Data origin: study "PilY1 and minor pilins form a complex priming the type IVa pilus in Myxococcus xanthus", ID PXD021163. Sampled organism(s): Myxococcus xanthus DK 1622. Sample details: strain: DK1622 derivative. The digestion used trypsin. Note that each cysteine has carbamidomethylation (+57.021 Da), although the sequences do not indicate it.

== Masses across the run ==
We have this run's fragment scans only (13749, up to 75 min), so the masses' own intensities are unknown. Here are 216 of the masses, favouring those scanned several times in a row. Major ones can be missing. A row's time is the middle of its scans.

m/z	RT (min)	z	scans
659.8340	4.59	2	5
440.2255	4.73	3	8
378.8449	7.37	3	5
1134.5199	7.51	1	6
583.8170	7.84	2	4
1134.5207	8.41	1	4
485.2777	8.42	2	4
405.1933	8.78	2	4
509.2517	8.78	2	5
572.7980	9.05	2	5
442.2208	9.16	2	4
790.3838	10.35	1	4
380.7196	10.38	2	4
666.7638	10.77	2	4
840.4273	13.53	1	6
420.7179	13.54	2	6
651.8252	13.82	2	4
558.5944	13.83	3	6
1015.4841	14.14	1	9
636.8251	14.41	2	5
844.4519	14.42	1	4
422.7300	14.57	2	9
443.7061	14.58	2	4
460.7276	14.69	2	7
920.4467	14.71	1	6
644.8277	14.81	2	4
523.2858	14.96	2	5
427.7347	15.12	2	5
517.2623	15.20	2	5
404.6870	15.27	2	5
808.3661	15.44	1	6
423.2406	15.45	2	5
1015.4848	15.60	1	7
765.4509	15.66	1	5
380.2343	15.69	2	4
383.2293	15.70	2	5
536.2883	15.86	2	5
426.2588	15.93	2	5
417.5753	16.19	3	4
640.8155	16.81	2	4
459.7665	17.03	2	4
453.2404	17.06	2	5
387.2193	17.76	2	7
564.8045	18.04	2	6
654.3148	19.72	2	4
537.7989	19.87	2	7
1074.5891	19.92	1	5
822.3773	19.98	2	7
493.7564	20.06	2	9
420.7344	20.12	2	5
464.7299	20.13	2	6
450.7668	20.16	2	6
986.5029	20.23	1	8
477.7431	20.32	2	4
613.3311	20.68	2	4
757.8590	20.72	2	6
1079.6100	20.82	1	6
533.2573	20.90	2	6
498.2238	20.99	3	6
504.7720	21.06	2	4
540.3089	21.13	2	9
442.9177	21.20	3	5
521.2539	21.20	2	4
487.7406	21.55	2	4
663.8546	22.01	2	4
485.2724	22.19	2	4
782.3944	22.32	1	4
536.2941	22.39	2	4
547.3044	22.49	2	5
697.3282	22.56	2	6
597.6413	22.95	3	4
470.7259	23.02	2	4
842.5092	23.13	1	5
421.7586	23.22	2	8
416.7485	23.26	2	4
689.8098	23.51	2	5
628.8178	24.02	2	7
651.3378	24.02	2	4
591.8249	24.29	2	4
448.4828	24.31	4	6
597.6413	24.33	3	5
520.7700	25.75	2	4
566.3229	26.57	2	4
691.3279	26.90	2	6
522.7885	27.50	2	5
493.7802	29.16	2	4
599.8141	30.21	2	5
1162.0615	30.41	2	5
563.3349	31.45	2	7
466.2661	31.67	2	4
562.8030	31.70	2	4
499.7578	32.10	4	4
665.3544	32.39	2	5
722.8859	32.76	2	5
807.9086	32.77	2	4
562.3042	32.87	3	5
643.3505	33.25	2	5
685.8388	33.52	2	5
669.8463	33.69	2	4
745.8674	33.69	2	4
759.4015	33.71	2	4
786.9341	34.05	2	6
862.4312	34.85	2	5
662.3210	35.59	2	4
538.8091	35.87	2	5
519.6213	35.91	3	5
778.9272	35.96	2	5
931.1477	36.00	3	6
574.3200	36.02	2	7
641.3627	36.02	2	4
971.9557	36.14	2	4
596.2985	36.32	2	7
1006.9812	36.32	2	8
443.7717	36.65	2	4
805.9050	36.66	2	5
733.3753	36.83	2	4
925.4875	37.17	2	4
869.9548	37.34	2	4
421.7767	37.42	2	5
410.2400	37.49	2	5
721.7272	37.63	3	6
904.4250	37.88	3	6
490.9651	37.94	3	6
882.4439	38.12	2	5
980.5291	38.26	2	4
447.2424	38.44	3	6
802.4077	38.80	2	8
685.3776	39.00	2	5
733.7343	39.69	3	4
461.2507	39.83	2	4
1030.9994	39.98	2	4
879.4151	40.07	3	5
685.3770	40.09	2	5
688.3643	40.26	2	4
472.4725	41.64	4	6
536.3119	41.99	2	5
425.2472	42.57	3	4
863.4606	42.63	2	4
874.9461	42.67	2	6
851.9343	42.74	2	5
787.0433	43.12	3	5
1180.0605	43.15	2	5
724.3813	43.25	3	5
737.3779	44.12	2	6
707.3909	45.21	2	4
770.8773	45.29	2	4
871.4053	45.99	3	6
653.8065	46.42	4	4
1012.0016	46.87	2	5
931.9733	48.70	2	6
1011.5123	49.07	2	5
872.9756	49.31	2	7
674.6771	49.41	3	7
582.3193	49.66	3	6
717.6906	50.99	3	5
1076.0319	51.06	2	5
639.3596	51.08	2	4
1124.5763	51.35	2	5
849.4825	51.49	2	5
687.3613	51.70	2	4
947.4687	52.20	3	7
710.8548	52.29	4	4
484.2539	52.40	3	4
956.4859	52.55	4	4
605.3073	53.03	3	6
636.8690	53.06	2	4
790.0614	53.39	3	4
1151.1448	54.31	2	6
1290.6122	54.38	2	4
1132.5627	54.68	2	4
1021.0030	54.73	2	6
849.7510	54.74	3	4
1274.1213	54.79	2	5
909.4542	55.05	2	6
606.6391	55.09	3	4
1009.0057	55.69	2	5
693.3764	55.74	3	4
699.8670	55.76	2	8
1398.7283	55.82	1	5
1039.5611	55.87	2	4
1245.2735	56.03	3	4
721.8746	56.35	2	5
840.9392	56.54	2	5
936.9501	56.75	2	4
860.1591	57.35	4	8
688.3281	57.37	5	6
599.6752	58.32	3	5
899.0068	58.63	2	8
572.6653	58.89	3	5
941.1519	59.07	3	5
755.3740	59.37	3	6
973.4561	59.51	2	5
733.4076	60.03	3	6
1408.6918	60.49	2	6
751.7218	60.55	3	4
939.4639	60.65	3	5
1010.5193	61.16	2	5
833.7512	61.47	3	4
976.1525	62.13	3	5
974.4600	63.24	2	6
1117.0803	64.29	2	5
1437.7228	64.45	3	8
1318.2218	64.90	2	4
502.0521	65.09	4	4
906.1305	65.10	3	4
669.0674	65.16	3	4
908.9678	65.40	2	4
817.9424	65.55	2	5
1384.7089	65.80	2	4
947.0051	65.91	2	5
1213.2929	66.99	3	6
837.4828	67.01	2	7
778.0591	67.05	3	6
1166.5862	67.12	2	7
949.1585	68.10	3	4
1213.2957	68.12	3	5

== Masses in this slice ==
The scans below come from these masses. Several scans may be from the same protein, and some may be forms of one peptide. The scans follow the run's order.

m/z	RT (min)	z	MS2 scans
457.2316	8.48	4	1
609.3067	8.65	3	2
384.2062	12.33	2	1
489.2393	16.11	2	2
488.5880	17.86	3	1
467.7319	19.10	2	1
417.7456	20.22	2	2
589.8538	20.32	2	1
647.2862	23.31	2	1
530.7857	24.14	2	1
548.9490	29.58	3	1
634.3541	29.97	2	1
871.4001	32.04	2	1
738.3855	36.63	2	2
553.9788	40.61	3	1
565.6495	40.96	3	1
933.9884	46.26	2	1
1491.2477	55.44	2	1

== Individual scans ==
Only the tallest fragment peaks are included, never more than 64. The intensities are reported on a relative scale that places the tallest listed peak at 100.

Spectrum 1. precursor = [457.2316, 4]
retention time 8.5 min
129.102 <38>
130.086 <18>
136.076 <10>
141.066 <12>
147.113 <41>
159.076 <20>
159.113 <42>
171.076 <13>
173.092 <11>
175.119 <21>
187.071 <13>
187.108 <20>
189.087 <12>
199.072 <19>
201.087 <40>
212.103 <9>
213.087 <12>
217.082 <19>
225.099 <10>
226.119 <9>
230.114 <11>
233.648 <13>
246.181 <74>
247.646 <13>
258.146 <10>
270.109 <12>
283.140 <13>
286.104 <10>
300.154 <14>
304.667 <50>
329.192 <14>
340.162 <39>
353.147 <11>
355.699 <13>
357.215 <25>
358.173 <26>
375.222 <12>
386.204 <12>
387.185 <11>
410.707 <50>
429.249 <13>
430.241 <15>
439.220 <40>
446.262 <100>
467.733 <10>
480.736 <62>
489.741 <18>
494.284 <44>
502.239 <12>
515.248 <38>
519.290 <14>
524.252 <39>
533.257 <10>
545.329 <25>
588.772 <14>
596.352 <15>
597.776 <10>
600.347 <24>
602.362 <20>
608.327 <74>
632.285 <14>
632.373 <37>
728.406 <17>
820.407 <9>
Peaks accounted for:
- y(1) +K, 147.113
- y(2) +V, 246.181
- y(3) +E, 375.222
- y(4) +A, 446.262
- y(5) +V, 545.329
- b(4), 494.284
- b(4)^2, 247.646
- b(5) +N, 608.327
- b(5)^2, 304.667
- b(7) +PD, 820.407
- b(7)^2, 410.707
- b(8)^2 +G, 439.220
- b(9)^2 +T, 489.741
- b(10)^2 +S, 533.257
- b(11)^2 +E, 597.776
- y(1)-18, 129.102
- y(1)-17, 130.086
- y(3)-18, 357.215
- b(9)-18^2, 480.736
- b(10)-18^2, 524.252
- b(11)-18^2, 588.772
- b(12)-18^2, 632.285
- int(GT-18), 141.066
- int(GT), 159.076
- int(SV-28), 159.113
- int(TS-18), 171.076
- int(AE-28), 173.092
- int(SV), 187.108
- int(TS), 189.087
- int(SE-18), 199.072
- int(AE), 201.087
- int(NP), 212.103
- int(PD), 213.087
- int(SE), 217.082
- int(SH), 225.099
- int(SVA), 258.146
- int(PDG), 270.109
- int(VAE), 300.154
- int(ESVA), 387.185
Putative peptide: RLSHNPDGTSESVAEVK
ID confidence: 0.99
Other candidates: n/a

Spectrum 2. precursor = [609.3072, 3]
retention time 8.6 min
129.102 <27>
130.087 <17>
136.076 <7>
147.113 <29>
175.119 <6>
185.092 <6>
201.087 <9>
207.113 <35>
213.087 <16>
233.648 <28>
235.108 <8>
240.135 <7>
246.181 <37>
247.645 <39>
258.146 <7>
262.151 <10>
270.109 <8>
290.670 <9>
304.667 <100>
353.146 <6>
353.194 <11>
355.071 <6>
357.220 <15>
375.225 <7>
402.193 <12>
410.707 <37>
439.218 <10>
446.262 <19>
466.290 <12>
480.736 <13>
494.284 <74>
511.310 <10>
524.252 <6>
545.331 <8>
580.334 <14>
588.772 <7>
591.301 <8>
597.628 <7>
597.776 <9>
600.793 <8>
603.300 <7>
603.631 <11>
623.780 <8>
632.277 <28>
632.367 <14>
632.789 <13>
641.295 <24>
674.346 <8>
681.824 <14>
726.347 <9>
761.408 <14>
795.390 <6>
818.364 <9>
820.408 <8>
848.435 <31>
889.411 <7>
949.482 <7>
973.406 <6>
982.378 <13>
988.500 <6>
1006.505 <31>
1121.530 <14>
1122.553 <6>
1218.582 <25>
The same neutral mass as scan 1, at another charge and at about the same time. Shared peaks include that scan's b(7)^2, b(8)^2, b(11)^2, y(1), y(2), y(3), y(4) and y(5).
Peaks accounted for:
- y(1) +K, 147.113
- y(2) +V, 246.181
- y(3) +E, 375.225
- y(4) +A, 446.262
- y(5) +V, 545.331
- y(6) +S, 632.367
- y(7) +E, 761.408
- y(8) +S, 848.435
- y(9) +T, 949.482
- y(10) +G, 1006.505
- y(11) +D, 1121.530
- y(12) +P, 1218.582
- b(3) +RLS, 357.220
- b(4) +H, 494.284
- b(4)^2, 247.645
- b(5)^2 +N, 304.667
- b(6)^2 +P, 353.194
- b(7) +D, 820.408
- b(7)^2, 410.707
- b(8)^2 +G, 439.218
- b(11)^2 +TSE, 597.776
- b(12)^2 +S, 641.295
- b(14)^2 +VA, 726.347
- y(1)-18, 129.102
- y(1)-17, 130.087
- y(10)-18, 988.500
- y(12)-18^2, 600.793
- b(5)-17, 591.301
- b(7)-17^2, 402.193
- b(9)-18^2, 480.736
- b(10)-18^2, 524.252
- b(11)-18^2, 588.772
- b(12)-17^2, 632.789
- b(13)-18^2, 681.824
- a(4), 466.290
- p-18^3, 603.300
- p-17^3, 603.631
- int(PD-28), 185.092
- int(AE), 201.087
- int(PD), 213.087
- int(SVA-18), 240.135
- int(SVA), 258.146
- int(PDG), 270.109
Putative peptide: RLSHNPDGTSESVAEVK
ID confidence: 0.99
Other candidates: n/a

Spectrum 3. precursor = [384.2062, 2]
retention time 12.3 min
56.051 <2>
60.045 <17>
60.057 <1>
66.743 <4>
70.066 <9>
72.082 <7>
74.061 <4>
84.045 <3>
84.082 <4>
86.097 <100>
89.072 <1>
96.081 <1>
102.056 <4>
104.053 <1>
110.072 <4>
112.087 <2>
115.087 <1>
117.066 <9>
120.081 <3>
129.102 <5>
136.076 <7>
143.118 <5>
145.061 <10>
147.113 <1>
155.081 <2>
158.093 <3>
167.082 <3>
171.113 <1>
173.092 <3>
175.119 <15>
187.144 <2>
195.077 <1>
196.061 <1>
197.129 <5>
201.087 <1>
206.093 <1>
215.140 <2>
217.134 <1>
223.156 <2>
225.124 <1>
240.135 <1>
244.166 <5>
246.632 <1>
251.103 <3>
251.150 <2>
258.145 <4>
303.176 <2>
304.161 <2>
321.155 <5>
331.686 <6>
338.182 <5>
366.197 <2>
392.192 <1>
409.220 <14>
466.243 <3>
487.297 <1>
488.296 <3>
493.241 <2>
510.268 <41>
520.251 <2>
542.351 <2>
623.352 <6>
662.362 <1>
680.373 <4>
Peaks accounted for:
- y(1) +R, 175.119
- y(2) +Y, 338.182
- y(3) +A, 409.220
- y(4) +T, 510.268
- y(5) +L, 623.352
- y(6) +G, 680.373
- b(2) +SG, 145.061
- b(3) +L, 258.145
- y(1)-17, 158.093
- y(2)-17, 321.155
- y(3)-17, 392.192
- y(4)-17, 493.241
- y(4)-18^2, 246.632
- y(5)-18^2, 303.176
- y(6)-18, 662.362
- y(6)-18^2, 331.686
- b(3)-18, 240.135
- a(1), 60.045
- a(2), 117.066
- int(GL-28), 143.118
- int(TA-18), 155.081
- int(GL), 171.113
- int(TA), 173.092
- int(LT-28), 187.144
- int(LT-18), 197.129
- int(LT), 215.140
- imm(T), 74.061
- imm(L/I), 86.097
- imm(R-17), 112.087
- imm(Y), 136.076
Putative peptide: SGLTAYR
ID confidence: 0.99
Other candidates: n/a

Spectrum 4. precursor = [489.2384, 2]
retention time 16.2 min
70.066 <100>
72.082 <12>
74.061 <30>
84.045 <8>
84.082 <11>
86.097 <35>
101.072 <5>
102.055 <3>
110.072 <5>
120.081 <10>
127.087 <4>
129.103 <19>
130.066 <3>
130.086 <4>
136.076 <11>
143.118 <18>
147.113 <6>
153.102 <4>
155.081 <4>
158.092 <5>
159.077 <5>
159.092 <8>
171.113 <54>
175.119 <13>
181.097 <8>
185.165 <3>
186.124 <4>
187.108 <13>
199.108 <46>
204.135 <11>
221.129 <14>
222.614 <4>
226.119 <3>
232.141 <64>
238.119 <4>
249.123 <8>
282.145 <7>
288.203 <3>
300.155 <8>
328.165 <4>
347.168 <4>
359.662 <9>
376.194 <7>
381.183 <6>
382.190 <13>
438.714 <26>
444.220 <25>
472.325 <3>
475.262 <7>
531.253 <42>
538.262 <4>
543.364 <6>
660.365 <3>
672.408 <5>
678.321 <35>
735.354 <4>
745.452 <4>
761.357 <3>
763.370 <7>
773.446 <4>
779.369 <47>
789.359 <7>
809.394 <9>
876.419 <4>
Peaks accounted for:
- y(1) +R, 175.119
- y(2) +G, 232.141
- y(3) +D, 347.168
- y(4) +P, 444.220
- y(4)^2, 222.614
- y(5) +S, 531.253
- y(6) +F, 678.321
- y(7) +T, 779.369
- y(8) +P, 876.419
- y(8)^2, 438.714
- b(2) +TP, 199.108
- b(3) +T, 300.155
- y(1)-17, 158.092
- y(7)-18, 761.357
- y(7)-18^2, 381.183
- b(2)-18, 181.097
- b(3)-18, 282.145
- a(1), 74.061
- a(2), 171.113
- int(TF-28), 221.129
- int(TF), 249.123
- imm(P), 70.066
- imm(F), 120.081
Putative peptide: TPTFSPDGR
ID confidence: 0.99
Other candidates: n/a

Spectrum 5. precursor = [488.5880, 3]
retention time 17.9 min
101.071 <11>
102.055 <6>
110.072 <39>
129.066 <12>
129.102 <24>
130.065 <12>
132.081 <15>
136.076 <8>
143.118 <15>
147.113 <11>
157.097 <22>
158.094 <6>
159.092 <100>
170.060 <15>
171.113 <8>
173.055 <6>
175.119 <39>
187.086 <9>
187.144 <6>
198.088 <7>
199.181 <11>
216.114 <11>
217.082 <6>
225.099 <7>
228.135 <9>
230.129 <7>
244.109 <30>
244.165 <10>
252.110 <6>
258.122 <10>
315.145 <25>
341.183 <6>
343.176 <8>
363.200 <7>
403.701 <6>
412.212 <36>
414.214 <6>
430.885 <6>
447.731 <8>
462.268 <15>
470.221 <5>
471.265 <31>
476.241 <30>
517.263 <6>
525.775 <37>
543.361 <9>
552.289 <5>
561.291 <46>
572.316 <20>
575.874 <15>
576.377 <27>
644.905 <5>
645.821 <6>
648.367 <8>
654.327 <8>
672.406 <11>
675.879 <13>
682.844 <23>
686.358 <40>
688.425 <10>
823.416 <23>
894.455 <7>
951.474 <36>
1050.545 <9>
Peaks accounted for:
- y(1) +R, 175.119
- y(4) +PQA, 471.265
- y(5) +T, 572.316
- y(6) +N, 686.358
- y(7) +H, 823.416
- y(7)^2, 412.212
- y(8) +A, 894.455
- y(8)^2, 447.731
- y(9) +G, 951.474
- y(9)^2, 476.241
- y(10) +V, 1050.545
- y(10)^2, 525.775
- y(11)^2 +A, 561.291
- y(13)^2 +GW, 682.844
- b(2) +VG, 157.097
- b(3) +W, 343.176
- b(4) +A, 414.214
- y(1)-17, 158.094
- y(7)-17^2, 403.701
- y(10)-17^2, 517.263
- y(12)-17^2, 645.821
- b(6)-18, 552.289
- a(2), 129.102
- int(GA), 129.066
- int(AV-28), 143.118
- int(AV), 171.113
- int(GW-28), 216.114
- int(AVG), 228.135
- int(WA-28), 230.129
- int(GW), 244.109
- int(HN), 252.110
- int(WA), 258.122
- int(GWA), 315.145
- imm(Q), 101.071
- imm(H), 110.072
- imm(W), 159.092
Putative peptide: VGWAVGAHNTPQAR
ID confidence: 0.99
Other candidates: n/a

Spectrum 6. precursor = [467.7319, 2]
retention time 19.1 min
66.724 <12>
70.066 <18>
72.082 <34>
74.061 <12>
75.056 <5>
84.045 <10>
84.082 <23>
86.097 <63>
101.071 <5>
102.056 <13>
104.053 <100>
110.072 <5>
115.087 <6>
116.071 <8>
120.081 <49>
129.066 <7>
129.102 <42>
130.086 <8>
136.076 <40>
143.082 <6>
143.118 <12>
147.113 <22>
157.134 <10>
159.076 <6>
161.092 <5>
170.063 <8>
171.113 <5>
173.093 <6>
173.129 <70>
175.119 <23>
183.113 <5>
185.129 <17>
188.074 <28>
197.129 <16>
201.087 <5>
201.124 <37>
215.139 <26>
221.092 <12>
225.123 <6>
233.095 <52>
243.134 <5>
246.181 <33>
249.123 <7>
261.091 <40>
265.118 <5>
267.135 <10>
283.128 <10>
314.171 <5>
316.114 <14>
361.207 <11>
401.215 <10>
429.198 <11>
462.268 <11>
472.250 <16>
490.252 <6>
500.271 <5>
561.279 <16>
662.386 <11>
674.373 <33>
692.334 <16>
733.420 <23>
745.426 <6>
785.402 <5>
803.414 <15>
Peaks accounted for:
- y(1) +K, 147.113
- y(2) +V, 246.181
- y(3) +D, 361.207
- y(4) +E, 490.252
- y(6) +LA, 674.373
- y(7) +E, 803.414
- b(2) +ME, 261.091
- y(1)-18, 129.102
- y(1)-17, 130.086
- y(7)-18, 785.402
- a(2), 233.095
- int(ELA), 314.171
- int(AED), 316.114
- int(LAED), 429.198
- imm(V), 72.082
- imm(E-18), 84.045
- imm(K-17), 84.082
- imm(L/I), 86.097
- imm(E), 102.056
- imm(M), 104.053
Putative peptide: MELAEDVK
ID confidence: 0.99
Other candidates: n/a

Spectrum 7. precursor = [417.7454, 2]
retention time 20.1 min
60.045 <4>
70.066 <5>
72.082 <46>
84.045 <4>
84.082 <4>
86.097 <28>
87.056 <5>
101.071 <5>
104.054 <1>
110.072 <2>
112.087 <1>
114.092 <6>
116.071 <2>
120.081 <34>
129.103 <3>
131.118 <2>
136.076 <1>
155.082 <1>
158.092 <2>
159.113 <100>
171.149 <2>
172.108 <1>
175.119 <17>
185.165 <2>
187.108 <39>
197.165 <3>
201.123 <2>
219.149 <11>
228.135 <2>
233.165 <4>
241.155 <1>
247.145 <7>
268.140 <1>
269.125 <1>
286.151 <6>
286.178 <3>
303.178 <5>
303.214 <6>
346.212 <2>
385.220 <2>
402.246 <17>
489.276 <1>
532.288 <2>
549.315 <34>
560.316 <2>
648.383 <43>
Peaks accounted for:
- y(1) +R, 175.119
- y(2) +Q, 303.178
- y(3) +V, 402.246
- y(4) +F, 549.315
- y(5) +V, 648.383
- b(2) +SV, 187.108
- b(3) +V, 286.178
- y(1)-17, 158.092
- y(2)-17, 286.151
- y(3)-17, 385.220
- y(4)-17, 532.288
- a(1), 60.045
- a(2), 159.113
- int(VF-28), 219.149
- int(VQ), 228.135
- int(VF), 247.145
- int(VVF), 346.212
- imm(V), 72.082
- imm(Q-17), 84.045
- imm(Q), 101.071
- imm(R-17), 112.087
- imm(F), 120.081
Putative peptide: SVVFVQR
ID confidence: 0.99
Other candidates: n/a

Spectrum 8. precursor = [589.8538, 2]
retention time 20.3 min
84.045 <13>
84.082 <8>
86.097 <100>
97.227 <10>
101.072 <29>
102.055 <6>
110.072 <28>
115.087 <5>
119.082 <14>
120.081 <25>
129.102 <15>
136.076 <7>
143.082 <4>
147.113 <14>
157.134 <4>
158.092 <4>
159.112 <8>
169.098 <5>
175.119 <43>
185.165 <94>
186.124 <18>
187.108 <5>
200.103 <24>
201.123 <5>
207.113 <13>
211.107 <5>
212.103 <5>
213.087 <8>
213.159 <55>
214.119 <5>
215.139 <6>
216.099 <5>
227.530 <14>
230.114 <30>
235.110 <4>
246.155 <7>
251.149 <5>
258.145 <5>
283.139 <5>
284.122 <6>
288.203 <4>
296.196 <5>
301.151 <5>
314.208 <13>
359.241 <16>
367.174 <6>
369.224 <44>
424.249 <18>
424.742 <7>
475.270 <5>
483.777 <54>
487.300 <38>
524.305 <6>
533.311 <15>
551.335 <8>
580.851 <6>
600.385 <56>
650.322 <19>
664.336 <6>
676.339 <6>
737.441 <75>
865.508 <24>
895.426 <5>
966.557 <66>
Peaks accounted for:
- y(1) +R, 175.119
- y(2) +A, 246.155
- y(3) +L, 359.241
- y(4) +Q, 487.300
- y(5) +L, 600.385
- y(6) +H, 737.441
- y(6)^2, 369.224
- y(7) +Q, 865.508
- y(8) +T, 966.557
- y(8)^2, 483.777
- y(9)^2 +V, 533.311
- b(2) +LV, 213.159
- b(3) +T, 314.208
- y(1)-17, 158.092
- y(7)-17^2, 424.742
- y(8)-17^2, 475.270
- y(9)-18^2, 524.305
- b(3)-18, 296.196
- b(4)-18, 424.249
- a(2), 185.165
- p-18^2, 580.851
- int(VT), 201.123
- int(TQ-18), 212.103
- int(TQ), 230.114
- int(HL), 251.149
- int(TQH), 367.174
- imm(Q-17), 84.045
- imm(L/I), 86.097
- imm(Q), 101.072
- imm(H), 110.072
Putative peptide: LVTQHLQLAR
ID confidence: 0.99
Other candidates: n/a

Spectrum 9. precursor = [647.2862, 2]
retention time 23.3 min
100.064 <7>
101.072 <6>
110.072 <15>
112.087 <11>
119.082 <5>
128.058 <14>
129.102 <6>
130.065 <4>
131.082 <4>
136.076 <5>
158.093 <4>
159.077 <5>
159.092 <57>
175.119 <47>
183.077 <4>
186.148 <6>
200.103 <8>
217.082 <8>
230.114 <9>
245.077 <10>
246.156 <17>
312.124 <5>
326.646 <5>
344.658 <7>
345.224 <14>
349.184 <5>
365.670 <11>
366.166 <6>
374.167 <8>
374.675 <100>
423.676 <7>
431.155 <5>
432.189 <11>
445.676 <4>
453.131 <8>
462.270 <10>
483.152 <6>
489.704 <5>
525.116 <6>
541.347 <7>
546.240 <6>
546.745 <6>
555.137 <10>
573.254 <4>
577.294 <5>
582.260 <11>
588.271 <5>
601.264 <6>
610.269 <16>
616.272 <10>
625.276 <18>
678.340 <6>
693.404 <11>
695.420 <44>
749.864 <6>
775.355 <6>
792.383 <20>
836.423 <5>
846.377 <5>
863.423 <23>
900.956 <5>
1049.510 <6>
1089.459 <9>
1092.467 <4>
Peaks accounted for:
- y(1) +R, 175.119
- y(3) +SS, 349.184
- y(4) +L, 462.270
- y(5) +D, 577.294
- y(6) +T, 678.340
- y(7) +N, 792.383
- y(8) +A, 863.423
- y(9) +W, 1049.510
- b(2) +DE, 245.077
- b(3) +W, 431.155
- y(1)-17, 158.093
- y(7)-17, 775.355
- a(2), 217.082
- imm(R-17), 112.087
- imm(W), 159.092
Putative peptide: DEWANTDLSSR
ID confidence: 0.99
Other candidates: n/a

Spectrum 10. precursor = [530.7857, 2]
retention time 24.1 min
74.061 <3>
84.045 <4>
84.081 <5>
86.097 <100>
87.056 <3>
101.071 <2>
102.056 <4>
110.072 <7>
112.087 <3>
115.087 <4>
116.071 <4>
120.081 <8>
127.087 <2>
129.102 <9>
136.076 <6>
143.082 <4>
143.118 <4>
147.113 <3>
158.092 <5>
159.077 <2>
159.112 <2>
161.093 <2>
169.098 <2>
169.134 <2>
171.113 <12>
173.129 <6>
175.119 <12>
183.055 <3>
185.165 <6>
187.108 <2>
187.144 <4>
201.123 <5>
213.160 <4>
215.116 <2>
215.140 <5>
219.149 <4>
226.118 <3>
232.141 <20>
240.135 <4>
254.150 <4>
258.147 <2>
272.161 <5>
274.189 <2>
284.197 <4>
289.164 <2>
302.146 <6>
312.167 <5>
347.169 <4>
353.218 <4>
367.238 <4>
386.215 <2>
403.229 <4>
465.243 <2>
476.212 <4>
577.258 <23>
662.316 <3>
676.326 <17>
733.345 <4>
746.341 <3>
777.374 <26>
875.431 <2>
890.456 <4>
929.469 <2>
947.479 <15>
Peaks accounted for:
- y(1) +R, 175.119
- y(2) +G, 232.141
- y(3) +D, 347.169
- y(4) +E, 476.212
- y(5) +T, 577.258
- y(6) +V, 676.326
- y(7) +T, 777.374
- y(8) +L, 890.456
- y(9) +G, 947.479
- b(2) +IG, 171.113
- b(3) +L, 284.197
- y(1)-17, 158.092
- y(2)-17, 215.116
- y(9)-18, 929.469
- y(9)-18^2, 465.243
- b(4)-18, 367.238
- a(2), 143.118
- int(TV-28), 173.129
- int(LT-28), 187.144
- int(TV), 201.123
- int(LT), 215.140
- int(GLT-18), 254.150
- int(GLT), 272.161
- imm(T), 74.061
- imm(E-18), 84.045
- imm(L/I), 86.097
- imm(E), 102.056
- imm(R-17), 112.087
Putative peptide: IGLTVTEDGR
ID confidence: 0.99
Other candidates: n/a

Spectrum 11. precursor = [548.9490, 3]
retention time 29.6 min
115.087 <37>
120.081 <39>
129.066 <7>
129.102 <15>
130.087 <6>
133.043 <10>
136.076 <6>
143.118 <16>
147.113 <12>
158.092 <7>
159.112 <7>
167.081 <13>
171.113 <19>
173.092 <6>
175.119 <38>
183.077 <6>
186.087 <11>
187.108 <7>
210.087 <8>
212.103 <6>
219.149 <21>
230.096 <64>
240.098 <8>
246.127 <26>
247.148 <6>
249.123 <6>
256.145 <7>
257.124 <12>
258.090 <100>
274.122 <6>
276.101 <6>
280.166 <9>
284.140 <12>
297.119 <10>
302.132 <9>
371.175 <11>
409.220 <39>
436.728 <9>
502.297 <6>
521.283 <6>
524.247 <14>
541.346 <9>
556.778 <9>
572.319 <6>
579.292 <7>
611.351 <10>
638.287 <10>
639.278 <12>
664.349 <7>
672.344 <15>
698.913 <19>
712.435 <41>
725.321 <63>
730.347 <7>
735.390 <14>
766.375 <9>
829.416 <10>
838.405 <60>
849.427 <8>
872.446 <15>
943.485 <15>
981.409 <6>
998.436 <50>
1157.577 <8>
Peaks accounted for:
- y(1) +K, 147.113
- y(6), 664.349
- y(7) +A, 735.390
- y(8) +H, 872.446
- y(8)^2, 436.728
- y(9) +A, 943.485
- y(11) +DV, 1157.577
- y(11)^2, 579.292
- y(13)^2 +SV, 672.344
- y(15)^2 +GM, 766.375
- b(2) +LG, 171.113
- y(1)-18, 129.102
- y(1)-17, 130.087
- b(3)-18, 284.140
- b(4)-18, 371.175
- a(2), 143.118
Putative peptide: LGMSVDVAHASESTLK
ID confidence: 0.99
Other candidates: n/a

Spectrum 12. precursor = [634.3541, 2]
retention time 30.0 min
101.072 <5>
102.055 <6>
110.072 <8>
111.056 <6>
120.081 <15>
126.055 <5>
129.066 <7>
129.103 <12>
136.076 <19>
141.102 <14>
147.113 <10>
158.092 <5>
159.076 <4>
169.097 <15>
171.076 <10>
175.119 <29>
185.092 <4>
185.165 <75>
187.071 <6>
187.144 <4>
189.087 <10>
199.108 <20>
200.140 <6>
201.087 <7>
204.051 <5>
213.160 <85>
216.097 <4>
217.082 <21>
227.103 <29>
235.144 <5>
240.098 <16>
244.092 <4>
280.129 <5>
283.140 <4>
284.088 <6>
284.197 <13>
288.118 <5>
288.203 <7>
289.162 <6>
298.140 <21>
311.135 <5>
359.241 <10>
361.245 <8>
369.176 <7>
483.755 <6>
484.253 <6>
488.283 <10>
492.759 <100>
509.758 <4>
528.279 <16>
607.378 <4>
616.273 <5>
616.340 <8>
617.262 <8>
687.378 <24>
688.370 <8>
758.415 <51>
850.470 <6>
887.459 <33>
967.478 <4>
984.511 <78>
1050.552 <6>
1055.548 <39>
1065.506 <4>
Peaks accounted for:
- y(1) +R, 175.119
- y(2) +L, 288.203
- y(3) +A, 359.241
- y(4) +E, 488.283
- y(5) +Q, 616.340
- y(6) +A, 687.378
- y(7) +A, 758.415
- y(8) +E, 887.459
- y(9) +P, 984.511
- y(9)^2, 492.759
- y(10) +A, 1055.548
- y(10)^2, 528.279
- b(2) +LV, 213.160
- b(3) +A, 284.197
- y(1)-17, 158.092
- y(9)-17, 967.478
- y(9)-18^2, 483.755
- a(2), 185.165
- int(AP-28), 141.102
- int(AP), 169.097
- int(PE-28), 199.108
- int(EA), 201.087
- int(PE), 227.103
- int(APE-18), 280.129
- int(APE), 298.140
- int(APEA), 369.176
- imm(Q), 101.072
- imm(E), 102.055
- y(9)-18^2 iso1, 484.253
Putative peptide: LVAPEAAQEALR
ID confidence: 0.99
Other candidates: n/a

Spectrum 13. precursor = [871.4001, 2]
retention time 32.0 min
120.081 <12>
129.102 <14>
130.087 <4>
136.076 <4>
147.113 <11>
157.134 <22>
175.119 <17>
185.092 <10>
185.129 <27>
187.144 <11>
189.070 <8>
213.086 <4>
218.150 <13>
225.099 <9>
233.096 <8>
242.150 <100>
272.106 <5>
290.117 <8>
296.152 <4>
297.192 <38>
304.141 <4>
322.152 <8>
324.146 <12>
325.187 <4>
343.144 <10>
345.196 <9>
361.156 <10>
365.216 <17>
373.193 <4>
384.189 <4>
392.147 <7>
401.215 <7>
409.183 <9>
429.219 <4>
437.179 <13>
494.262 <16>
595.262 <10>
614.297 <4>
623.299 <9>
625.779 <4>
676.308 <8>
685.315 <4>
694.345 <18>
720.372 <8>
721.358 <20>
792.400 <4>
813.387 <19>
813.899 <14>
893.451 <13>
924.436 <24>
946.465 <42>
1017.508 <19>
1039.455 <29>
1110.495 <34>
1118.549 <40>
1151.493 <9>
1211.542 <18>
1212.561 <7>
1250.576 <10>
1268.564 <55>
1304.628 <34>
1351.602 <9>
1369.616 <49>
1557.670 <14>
Peaks accounted for:
- y(1) +K, 147.113
- y(2) +A, 218.150
- y(3) +F, 365.216
- y(4) +E, 494.262
- y(5) +E, 623.299
- y(6) +A, 694.345
- y(8) +TE, 924.436
- y(9) +D, 1039.455
- y(10) +A, 1110.495
- y(11) +T, 1211.542
- y(12) +G, 1268.564
- y(13) +T, 1369.616
- y(13)^2, 685.315
- y(15) +GM, 1557.670
- b(2) +LA, 185.129
- b(3) +G, 242.150
- b(4) +M, 373.193
- y(1)-18, 129.102
- y(1)-17, 130.087
- y(12)-18^2, 625.779
- y(13)-18, 1351.602
- y(13)-18^2, 676.308
- b(7)-18, 614.297
- a(2), 157.134
- a(4), 345.196
- int(GM), 189.070
- int(MT), 233.096
- int(GMT-18), 272.106
- int(GMT), 290.117
- int(AGMT), 361.156
- imm(F), 120.081
Putative peptide: LAGMTGTADTEAEEFAK
ID confidence: 0.99
Other candidates: n/a

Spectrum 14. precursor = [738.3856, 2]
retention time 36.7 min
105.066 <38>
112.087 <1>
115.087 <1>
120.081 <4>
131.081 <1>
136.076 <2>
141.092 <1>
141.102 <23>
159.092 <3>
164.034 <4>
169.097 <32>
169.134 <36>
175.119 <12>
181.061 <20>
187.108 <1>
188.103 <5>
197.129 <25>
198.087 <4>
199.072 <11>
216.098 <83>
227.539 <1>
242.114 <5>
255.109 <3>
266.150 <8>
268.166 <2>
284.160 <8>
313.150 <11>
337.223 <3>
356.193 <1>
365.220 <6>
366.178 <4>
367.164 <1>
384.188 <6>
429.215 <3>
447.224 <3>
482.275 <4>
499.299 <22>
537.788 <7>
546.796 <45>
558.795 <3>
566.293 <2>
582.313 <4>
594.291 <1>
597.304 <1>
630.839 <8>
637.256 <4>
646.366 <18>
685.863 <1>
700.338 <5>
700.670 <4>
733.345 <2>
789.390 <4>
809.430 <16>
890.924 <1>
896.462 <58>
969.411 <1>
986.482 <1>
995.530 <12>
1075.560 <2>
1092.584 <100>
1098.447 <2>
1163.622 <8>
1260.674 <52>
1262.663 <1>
Peaks accounted for:
- y(1) +R, 175.119
- y(4) +PVQ, 499.299
- y(5) +F, 646.366
- y(6) +Y, 809.430
- y(7) +S, 896.462
- y(8) +V, 995.530
- y(9) +P, 1092.584
- y(9)^2, 546.796
- y(10) +A, 1163.622
- y(10)^2, 582.313
- y(11) +P, 1260.674
- y(11)^2, 630.839
- b(2) +SQ, 216.098
- b(3) +P, 313.150
- b(4) +A, 384.188
- y(4)-17, 482.275
- y(9)-17, 1075.560
- y(9)-18^2, 537.788
- y(12)-18^2, 685.863
- b(2)-18, 198.087
- b(2)-17, 199.072
- b(4)-18, 366.178
- b(4)-17, 367.164
- a(2), 188.103
- a(4), 356.193
- int(PA-28), 141.102
- int(PA), 169.097
- int(PV-28), 169.134
- int(VS), 187.108
- int(PV), 197.129
- int(PAP), 266.150
- int(APV), 268.166
- int(PVS), 284.160
- int(PAPV), 365.220
- int(PVSY), 447.224
- int(PVSYF), 594.291
- imm(R-17), 112.087
- imm(F), 120.081
- imm(Y), 136.076
Putative peptide: SQPAPVSYFPVQR
ID confidence: 0.99
Other candidates: n/a

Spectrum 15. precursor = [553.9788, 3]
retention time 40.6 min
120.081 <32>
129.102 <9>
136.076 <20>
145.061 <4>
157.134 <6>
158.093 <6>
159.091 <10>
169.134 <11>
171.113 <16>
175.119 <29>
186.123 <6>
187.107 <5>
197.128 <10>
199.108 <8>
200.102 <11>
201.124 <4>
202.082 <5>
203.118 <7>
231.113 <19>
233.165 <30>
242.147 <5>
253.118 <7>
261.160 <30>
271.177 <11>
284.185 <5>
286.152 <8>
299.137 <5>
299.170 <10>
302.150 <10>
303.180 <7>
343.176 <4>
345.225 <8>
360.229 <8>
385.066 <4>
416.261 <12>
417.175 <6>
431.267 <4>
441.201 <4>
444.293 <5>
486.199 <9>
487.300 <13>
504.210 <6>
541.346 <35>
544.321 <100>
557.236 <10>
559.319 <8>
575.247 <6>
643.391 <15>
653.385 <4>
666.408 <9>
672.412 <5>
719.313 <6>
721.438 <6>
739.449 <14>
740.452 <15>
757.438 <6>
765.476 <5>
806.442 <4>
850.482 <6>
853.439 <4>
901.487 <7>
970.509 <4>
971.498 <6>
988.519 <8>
Peaks accounted for:
- y(1) +R, 175.119
- y(2) +Q, 303.180
- y(3) +L, 416.261
- y(4) +A, 487.300
- y(5) +G, 544.321
- y(6) +V, 643.391
- y(7) +N, 757.438
- y(9) +GS, 901.487
- y(10) +S, 988.519
- b(2) +IF, 261.160
- b(3) +V, 360.229
- b(4) +A, 431.267
- b(6) +QL, 672.412
- y(1)-17, 158.093
- y(2)-17, 286.152
- y(10)-18, 970.509
- y(10)-17, 971.498
- a(2), 233.165
- int(SG), 145.061
- int(VA), 171.113
- int(AQ), 200.102
- int(LS), 201.124
- int(SN), 202.082
- int(VAQ), 299.170
- imm(F), 120.081
Putative peptide: IFVAQLSGSNVGALQR
ID confidence: 0.99
Other candidates: n/a

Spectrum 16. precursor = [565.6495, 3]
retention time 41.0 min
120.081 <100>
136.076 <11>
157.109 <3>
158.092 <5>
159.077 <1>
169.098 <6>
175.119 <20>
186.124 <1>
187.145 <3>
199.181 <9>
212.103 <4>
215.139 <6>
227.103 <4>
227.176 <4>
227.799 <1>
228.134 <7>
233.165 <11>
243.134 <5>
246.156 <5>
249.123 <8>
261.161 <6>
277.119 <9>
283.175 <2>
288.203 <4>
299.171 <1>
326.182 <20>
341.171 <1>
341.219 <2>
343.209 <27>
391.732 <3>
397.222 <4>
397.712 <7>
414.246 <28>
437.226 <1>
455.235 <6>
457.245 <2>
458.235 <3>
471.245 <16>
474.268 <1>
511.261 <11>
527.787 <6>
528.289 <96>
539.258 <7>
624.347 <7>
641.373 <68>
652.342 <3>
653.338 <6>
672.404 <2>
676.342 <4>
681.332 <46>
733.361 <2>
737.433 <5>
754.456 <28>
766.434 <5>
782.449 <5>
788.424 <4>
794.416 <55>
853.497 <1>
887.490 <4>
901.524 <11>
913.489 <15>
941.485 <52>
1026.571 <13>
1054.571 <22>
Peaks accounted for:
- y(1) +R, 175.119
- y(2) +A, 246.156
- y(3) +P, 343.209
- y(4) +A, 414.246
- y(5) +N, 528.289
- y(6) +L, 641.373
- y(7) +L, 754.456
- y(8) +F, 901.524
- b(4), 455.235
- b(6) +PE, 681.332
- b(6)^2, 341.171
- b(7) +L, 794.416
- b(7)^2, 397.712
- b(8) +F, 941.485
- b(8)^2, 471.245
- b(9) +L, 1054.571
- b(9)^2, 527.787
- y(1)-18, 157.109
- y(1)-17, 158.092
- y(3)-17, 326.182
- y(4)-17, 397.222
- y(5)-17, 511.261
- y(6)-17, 624.347
- y(7)-17, 737.433
- b(4)-18, 437.226
- a(6), 653.338
- a(8), 913.489
- a(9), 1026.571
- int(AP), 169.098
- int(LL-28), 199.181
- int(PN), 212.103
- int(EL-28), 215.139
- int(PE), 227.103
- int(LL), 227.176
- int(LN), 228.134
- int(LF-28), 233.165
- int(EL), 243.134
- int(LF), 261.161
- int(LNA), 299.171
- int(LLN), 341.219
- imm(F), 120.081
Putative peptide: RPNSPELFLLNAPAR
ID confidence: 0.99
Other candidates: n/a

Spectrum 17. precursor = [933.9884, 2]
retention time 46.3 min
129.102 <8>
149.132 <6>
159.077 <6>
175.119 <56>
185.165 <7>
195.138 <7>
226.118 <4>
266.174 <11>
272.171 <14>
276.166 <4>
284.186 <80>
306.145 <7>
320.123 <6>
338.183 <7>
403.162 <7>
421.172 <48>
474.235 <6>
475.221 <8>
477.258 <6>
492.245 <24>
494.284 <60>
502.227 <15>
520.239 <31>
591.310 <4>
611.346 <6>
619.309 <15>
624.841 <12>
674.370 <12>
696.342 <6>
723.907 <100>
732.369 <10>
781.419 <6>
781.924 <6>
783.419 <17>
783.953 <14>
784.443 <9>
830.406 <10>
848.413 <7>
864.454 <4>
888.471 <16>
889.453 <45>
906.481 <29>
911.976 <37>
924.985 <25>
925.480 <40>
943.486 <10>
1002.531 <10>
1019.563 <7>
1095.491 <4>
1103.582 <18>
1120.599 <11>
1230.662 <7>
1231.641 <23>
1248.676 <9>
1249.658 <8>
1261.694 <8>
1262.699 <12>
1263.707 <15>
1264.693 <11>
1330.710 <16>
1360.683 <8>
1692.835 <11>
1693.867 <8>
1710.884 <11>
Peaks accounted for:
- y(1) +R, 175.119
- y(3) +YR, 494.284
- y(5) +SD, 696.342
- y(7) +PL, 906.481
- y(8) +L, 1019.563
- y(10) +QT, 1248.676
- y(10)^2, 624.841
- y(11)^2 +V, 674.370
- y(12)^2 +V, 723.907
- y(13)^2 +D, 781.419
- b(2) +TG, 159.077
- b(3) +F, 306.145
- b(4) +D, 421.172
- b(5) +V, 520.239
- b(6) +V, 619.309
- b(8) +QT, 848.413
- y(3)-17, 477.258
- y(7)-18, 888.471
- y(7)-17, 889.453
- y(8)-17, 1002.531
- y(9)-17, 1103.582
- y(10)-18, 1230.662
- y(10)-17, 1231.641
- y(11)-17, 1330.710
- b(4)-18, 403.162
- b(5)-18, 502.227
- b(8)-18, 830.406
- b(9)-18, 943.486
- a(5), 492.245
- a(6), 591.310
- p-18^2, 924.985
- p-17^2, 925.480
- int(GFD), 320.123
- int(PLSDYR), 732.369
- y(13)^2 iso1, 781.924
Putative peptide: TGFDVVQTLPLSDYRR
ID confidence: 0.99
Other candidates: n/a

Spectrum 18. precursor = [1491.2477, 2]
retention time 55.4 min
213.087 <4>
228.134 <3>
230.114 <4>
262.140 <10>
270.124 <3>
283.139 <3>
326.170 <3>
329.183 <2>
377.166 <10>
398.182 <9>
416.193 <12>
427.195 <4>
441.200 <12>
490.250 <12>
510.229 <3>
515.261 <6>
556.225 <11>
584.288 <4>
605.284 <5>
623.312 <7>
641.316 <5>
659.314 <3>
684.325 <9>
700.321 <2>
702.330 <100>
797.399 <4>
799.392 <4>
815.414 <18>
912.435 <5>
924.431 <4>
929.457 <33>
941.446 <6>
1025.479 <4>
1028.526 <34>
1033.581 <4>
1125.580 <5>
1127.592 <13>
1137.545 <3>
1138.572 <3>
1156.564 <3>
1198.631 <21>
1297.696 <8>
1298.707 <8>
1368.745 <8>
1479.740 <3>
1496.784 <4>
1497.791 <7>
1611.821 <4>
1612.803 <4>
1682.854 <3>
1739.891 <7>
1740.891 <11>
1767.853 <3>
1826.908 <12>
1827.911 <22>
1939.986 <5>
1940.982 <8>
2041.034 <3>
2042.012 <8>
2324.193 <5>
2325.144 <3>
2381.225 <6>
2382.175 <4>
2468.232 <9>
Peaks accounted for:
- y(2) +DK, 262.140
- y(3) +D, 377.166
- y(4) +L, 490.250
- y(6) +PD, 702.330
- y(7) +L, 815.414
- y(8) +N, 929.457
- y(9) +V, 1028.526
- y(10) +V, 1127.592
- y(11) +A, 1198.631
- y(12) +V, 1297.696
- y(13) +A, 1368.745
- y(14) +Q, 1496.784
- y(15) +D, 1611.821
- y(16) +A, 1682.854
- y(17) +G, 1739.891
- y(18) +S, 1826.908
- y(19) +I, 1939.986
- y(20) +T, 2041.034
- b(3) +WTQ, 416.193
- b(4) +V, 515.261
- b(6) +SG, 659.314
- b(9) +PNA, 941.446
- y(6)-18, 684.325
- y(7)-18, 797.399
- y(8)-17, 912.435
- b(2)-18, 270.124
- b(3)-18, 398.182
- b(5)-18, 584.288
- int(PD), 213.087
- int(QV), 228.134
- int(TQ), 230.114
- int(PNA), 283.139
- int(LPD), 326.170
- int(TQV), 329.183
- int(PDLD), 441.200
- int(PDLDD), 556.225
- y(12) iso1, 1298.707
- y(14) iso1, 1497.791
- y(17) iso1, 1740.891
- y(18) iso1, 1827.911
- y(19) iso1, 1940.982
Putative peptide: WTQVSGPNATISGADQAVAVVNLPDLDDK
ID confidence: 0.99
Other candidates: n/a

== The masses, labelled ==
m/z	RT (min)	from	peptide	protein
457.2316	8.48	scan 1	RLSHNPDGTSESVAEVK	Uncharacterized protein (Q1D3G6)
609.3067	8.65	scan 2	RLSHNPDGTSESVAEVK	Uncharacterized protein (Q1D3G6)
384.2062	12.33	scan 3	SGLTAYR	Transporter, MotA/TolQ/ExbB proton channel family (Q1DCB8)
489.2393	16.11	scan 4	TPTFSPDGR	Lipoprotein (Q1DFL0)
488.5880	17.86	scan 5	VGWAVGAHNTPQAR	Multidrug-efflux transporter (Q1CWT8)
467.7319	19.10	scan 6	MELAEDVK	Conserved domain protein (Q1D8U0)
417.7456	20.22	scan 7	SVVFVQR	Lipoprotein (Q1DFL0)
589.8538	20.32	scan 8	LVTQHLQLAR	Conserved domain protein (Q1D8U0)
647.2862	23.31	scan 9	DEWANTDLSSR	pilG
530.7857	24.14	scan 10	IGLTVTEDGR	Lipoprotein (Q1D8E6)
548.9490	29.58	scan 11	LGMSVDVAHASESTLK	Peptidase, M19 (Membrane dipeptidase) family (Q1D7A1)
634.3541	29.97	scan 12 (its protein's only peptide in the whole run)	LVAPEAAQEALR	Lipoprotein (Q1DAX3) (rests on one peptide)
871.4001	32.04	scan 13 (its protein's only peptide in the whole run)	LAGMTGTADTEAEEFAK	secA (rests on one peptide)
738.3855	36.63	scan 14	SQPAPVSYFPVQR	Uncharacterized protein (Q1D3G6)
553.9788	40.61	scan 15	IFVAQLSGSNVGALQR	Lipoprotein (Q1DFL0)
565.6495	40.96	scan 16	RPNSPELFLLNAPAR	Uncharacterized protein (Q1D3G6)
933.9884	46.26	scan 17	TGFDVVQTLPLSDYRR	Uncharacterized protein (Q1D3G6)
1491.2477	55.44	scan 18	WTQVSGPNATISGADQAVAVVNLPDLDDK	Peptidase, M36 (Fungalysin) family (Q1D6G9)

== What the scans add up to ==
- Scans 1, 2, 14, 16 and 17: 4 peptides of Uncharacterized protein (MXAN_4641, Q1D3G6). These scans cover residues 124-136, 261-277, 452-466 and 515-530 of its 533 residues.
- Scans 4, 7 and 15: 3 peptides of Lipoprotein (MXAN_0283, Q1DFL0). These scans cover residues 85-91, 128-136 and 247-262 of its 320 residues.
- Scans 6 and 8: 2 peptides of Conserved domain protein (MXAN_2716, Q1D8U0). These scans cover residues 26-43 of its 153 residues.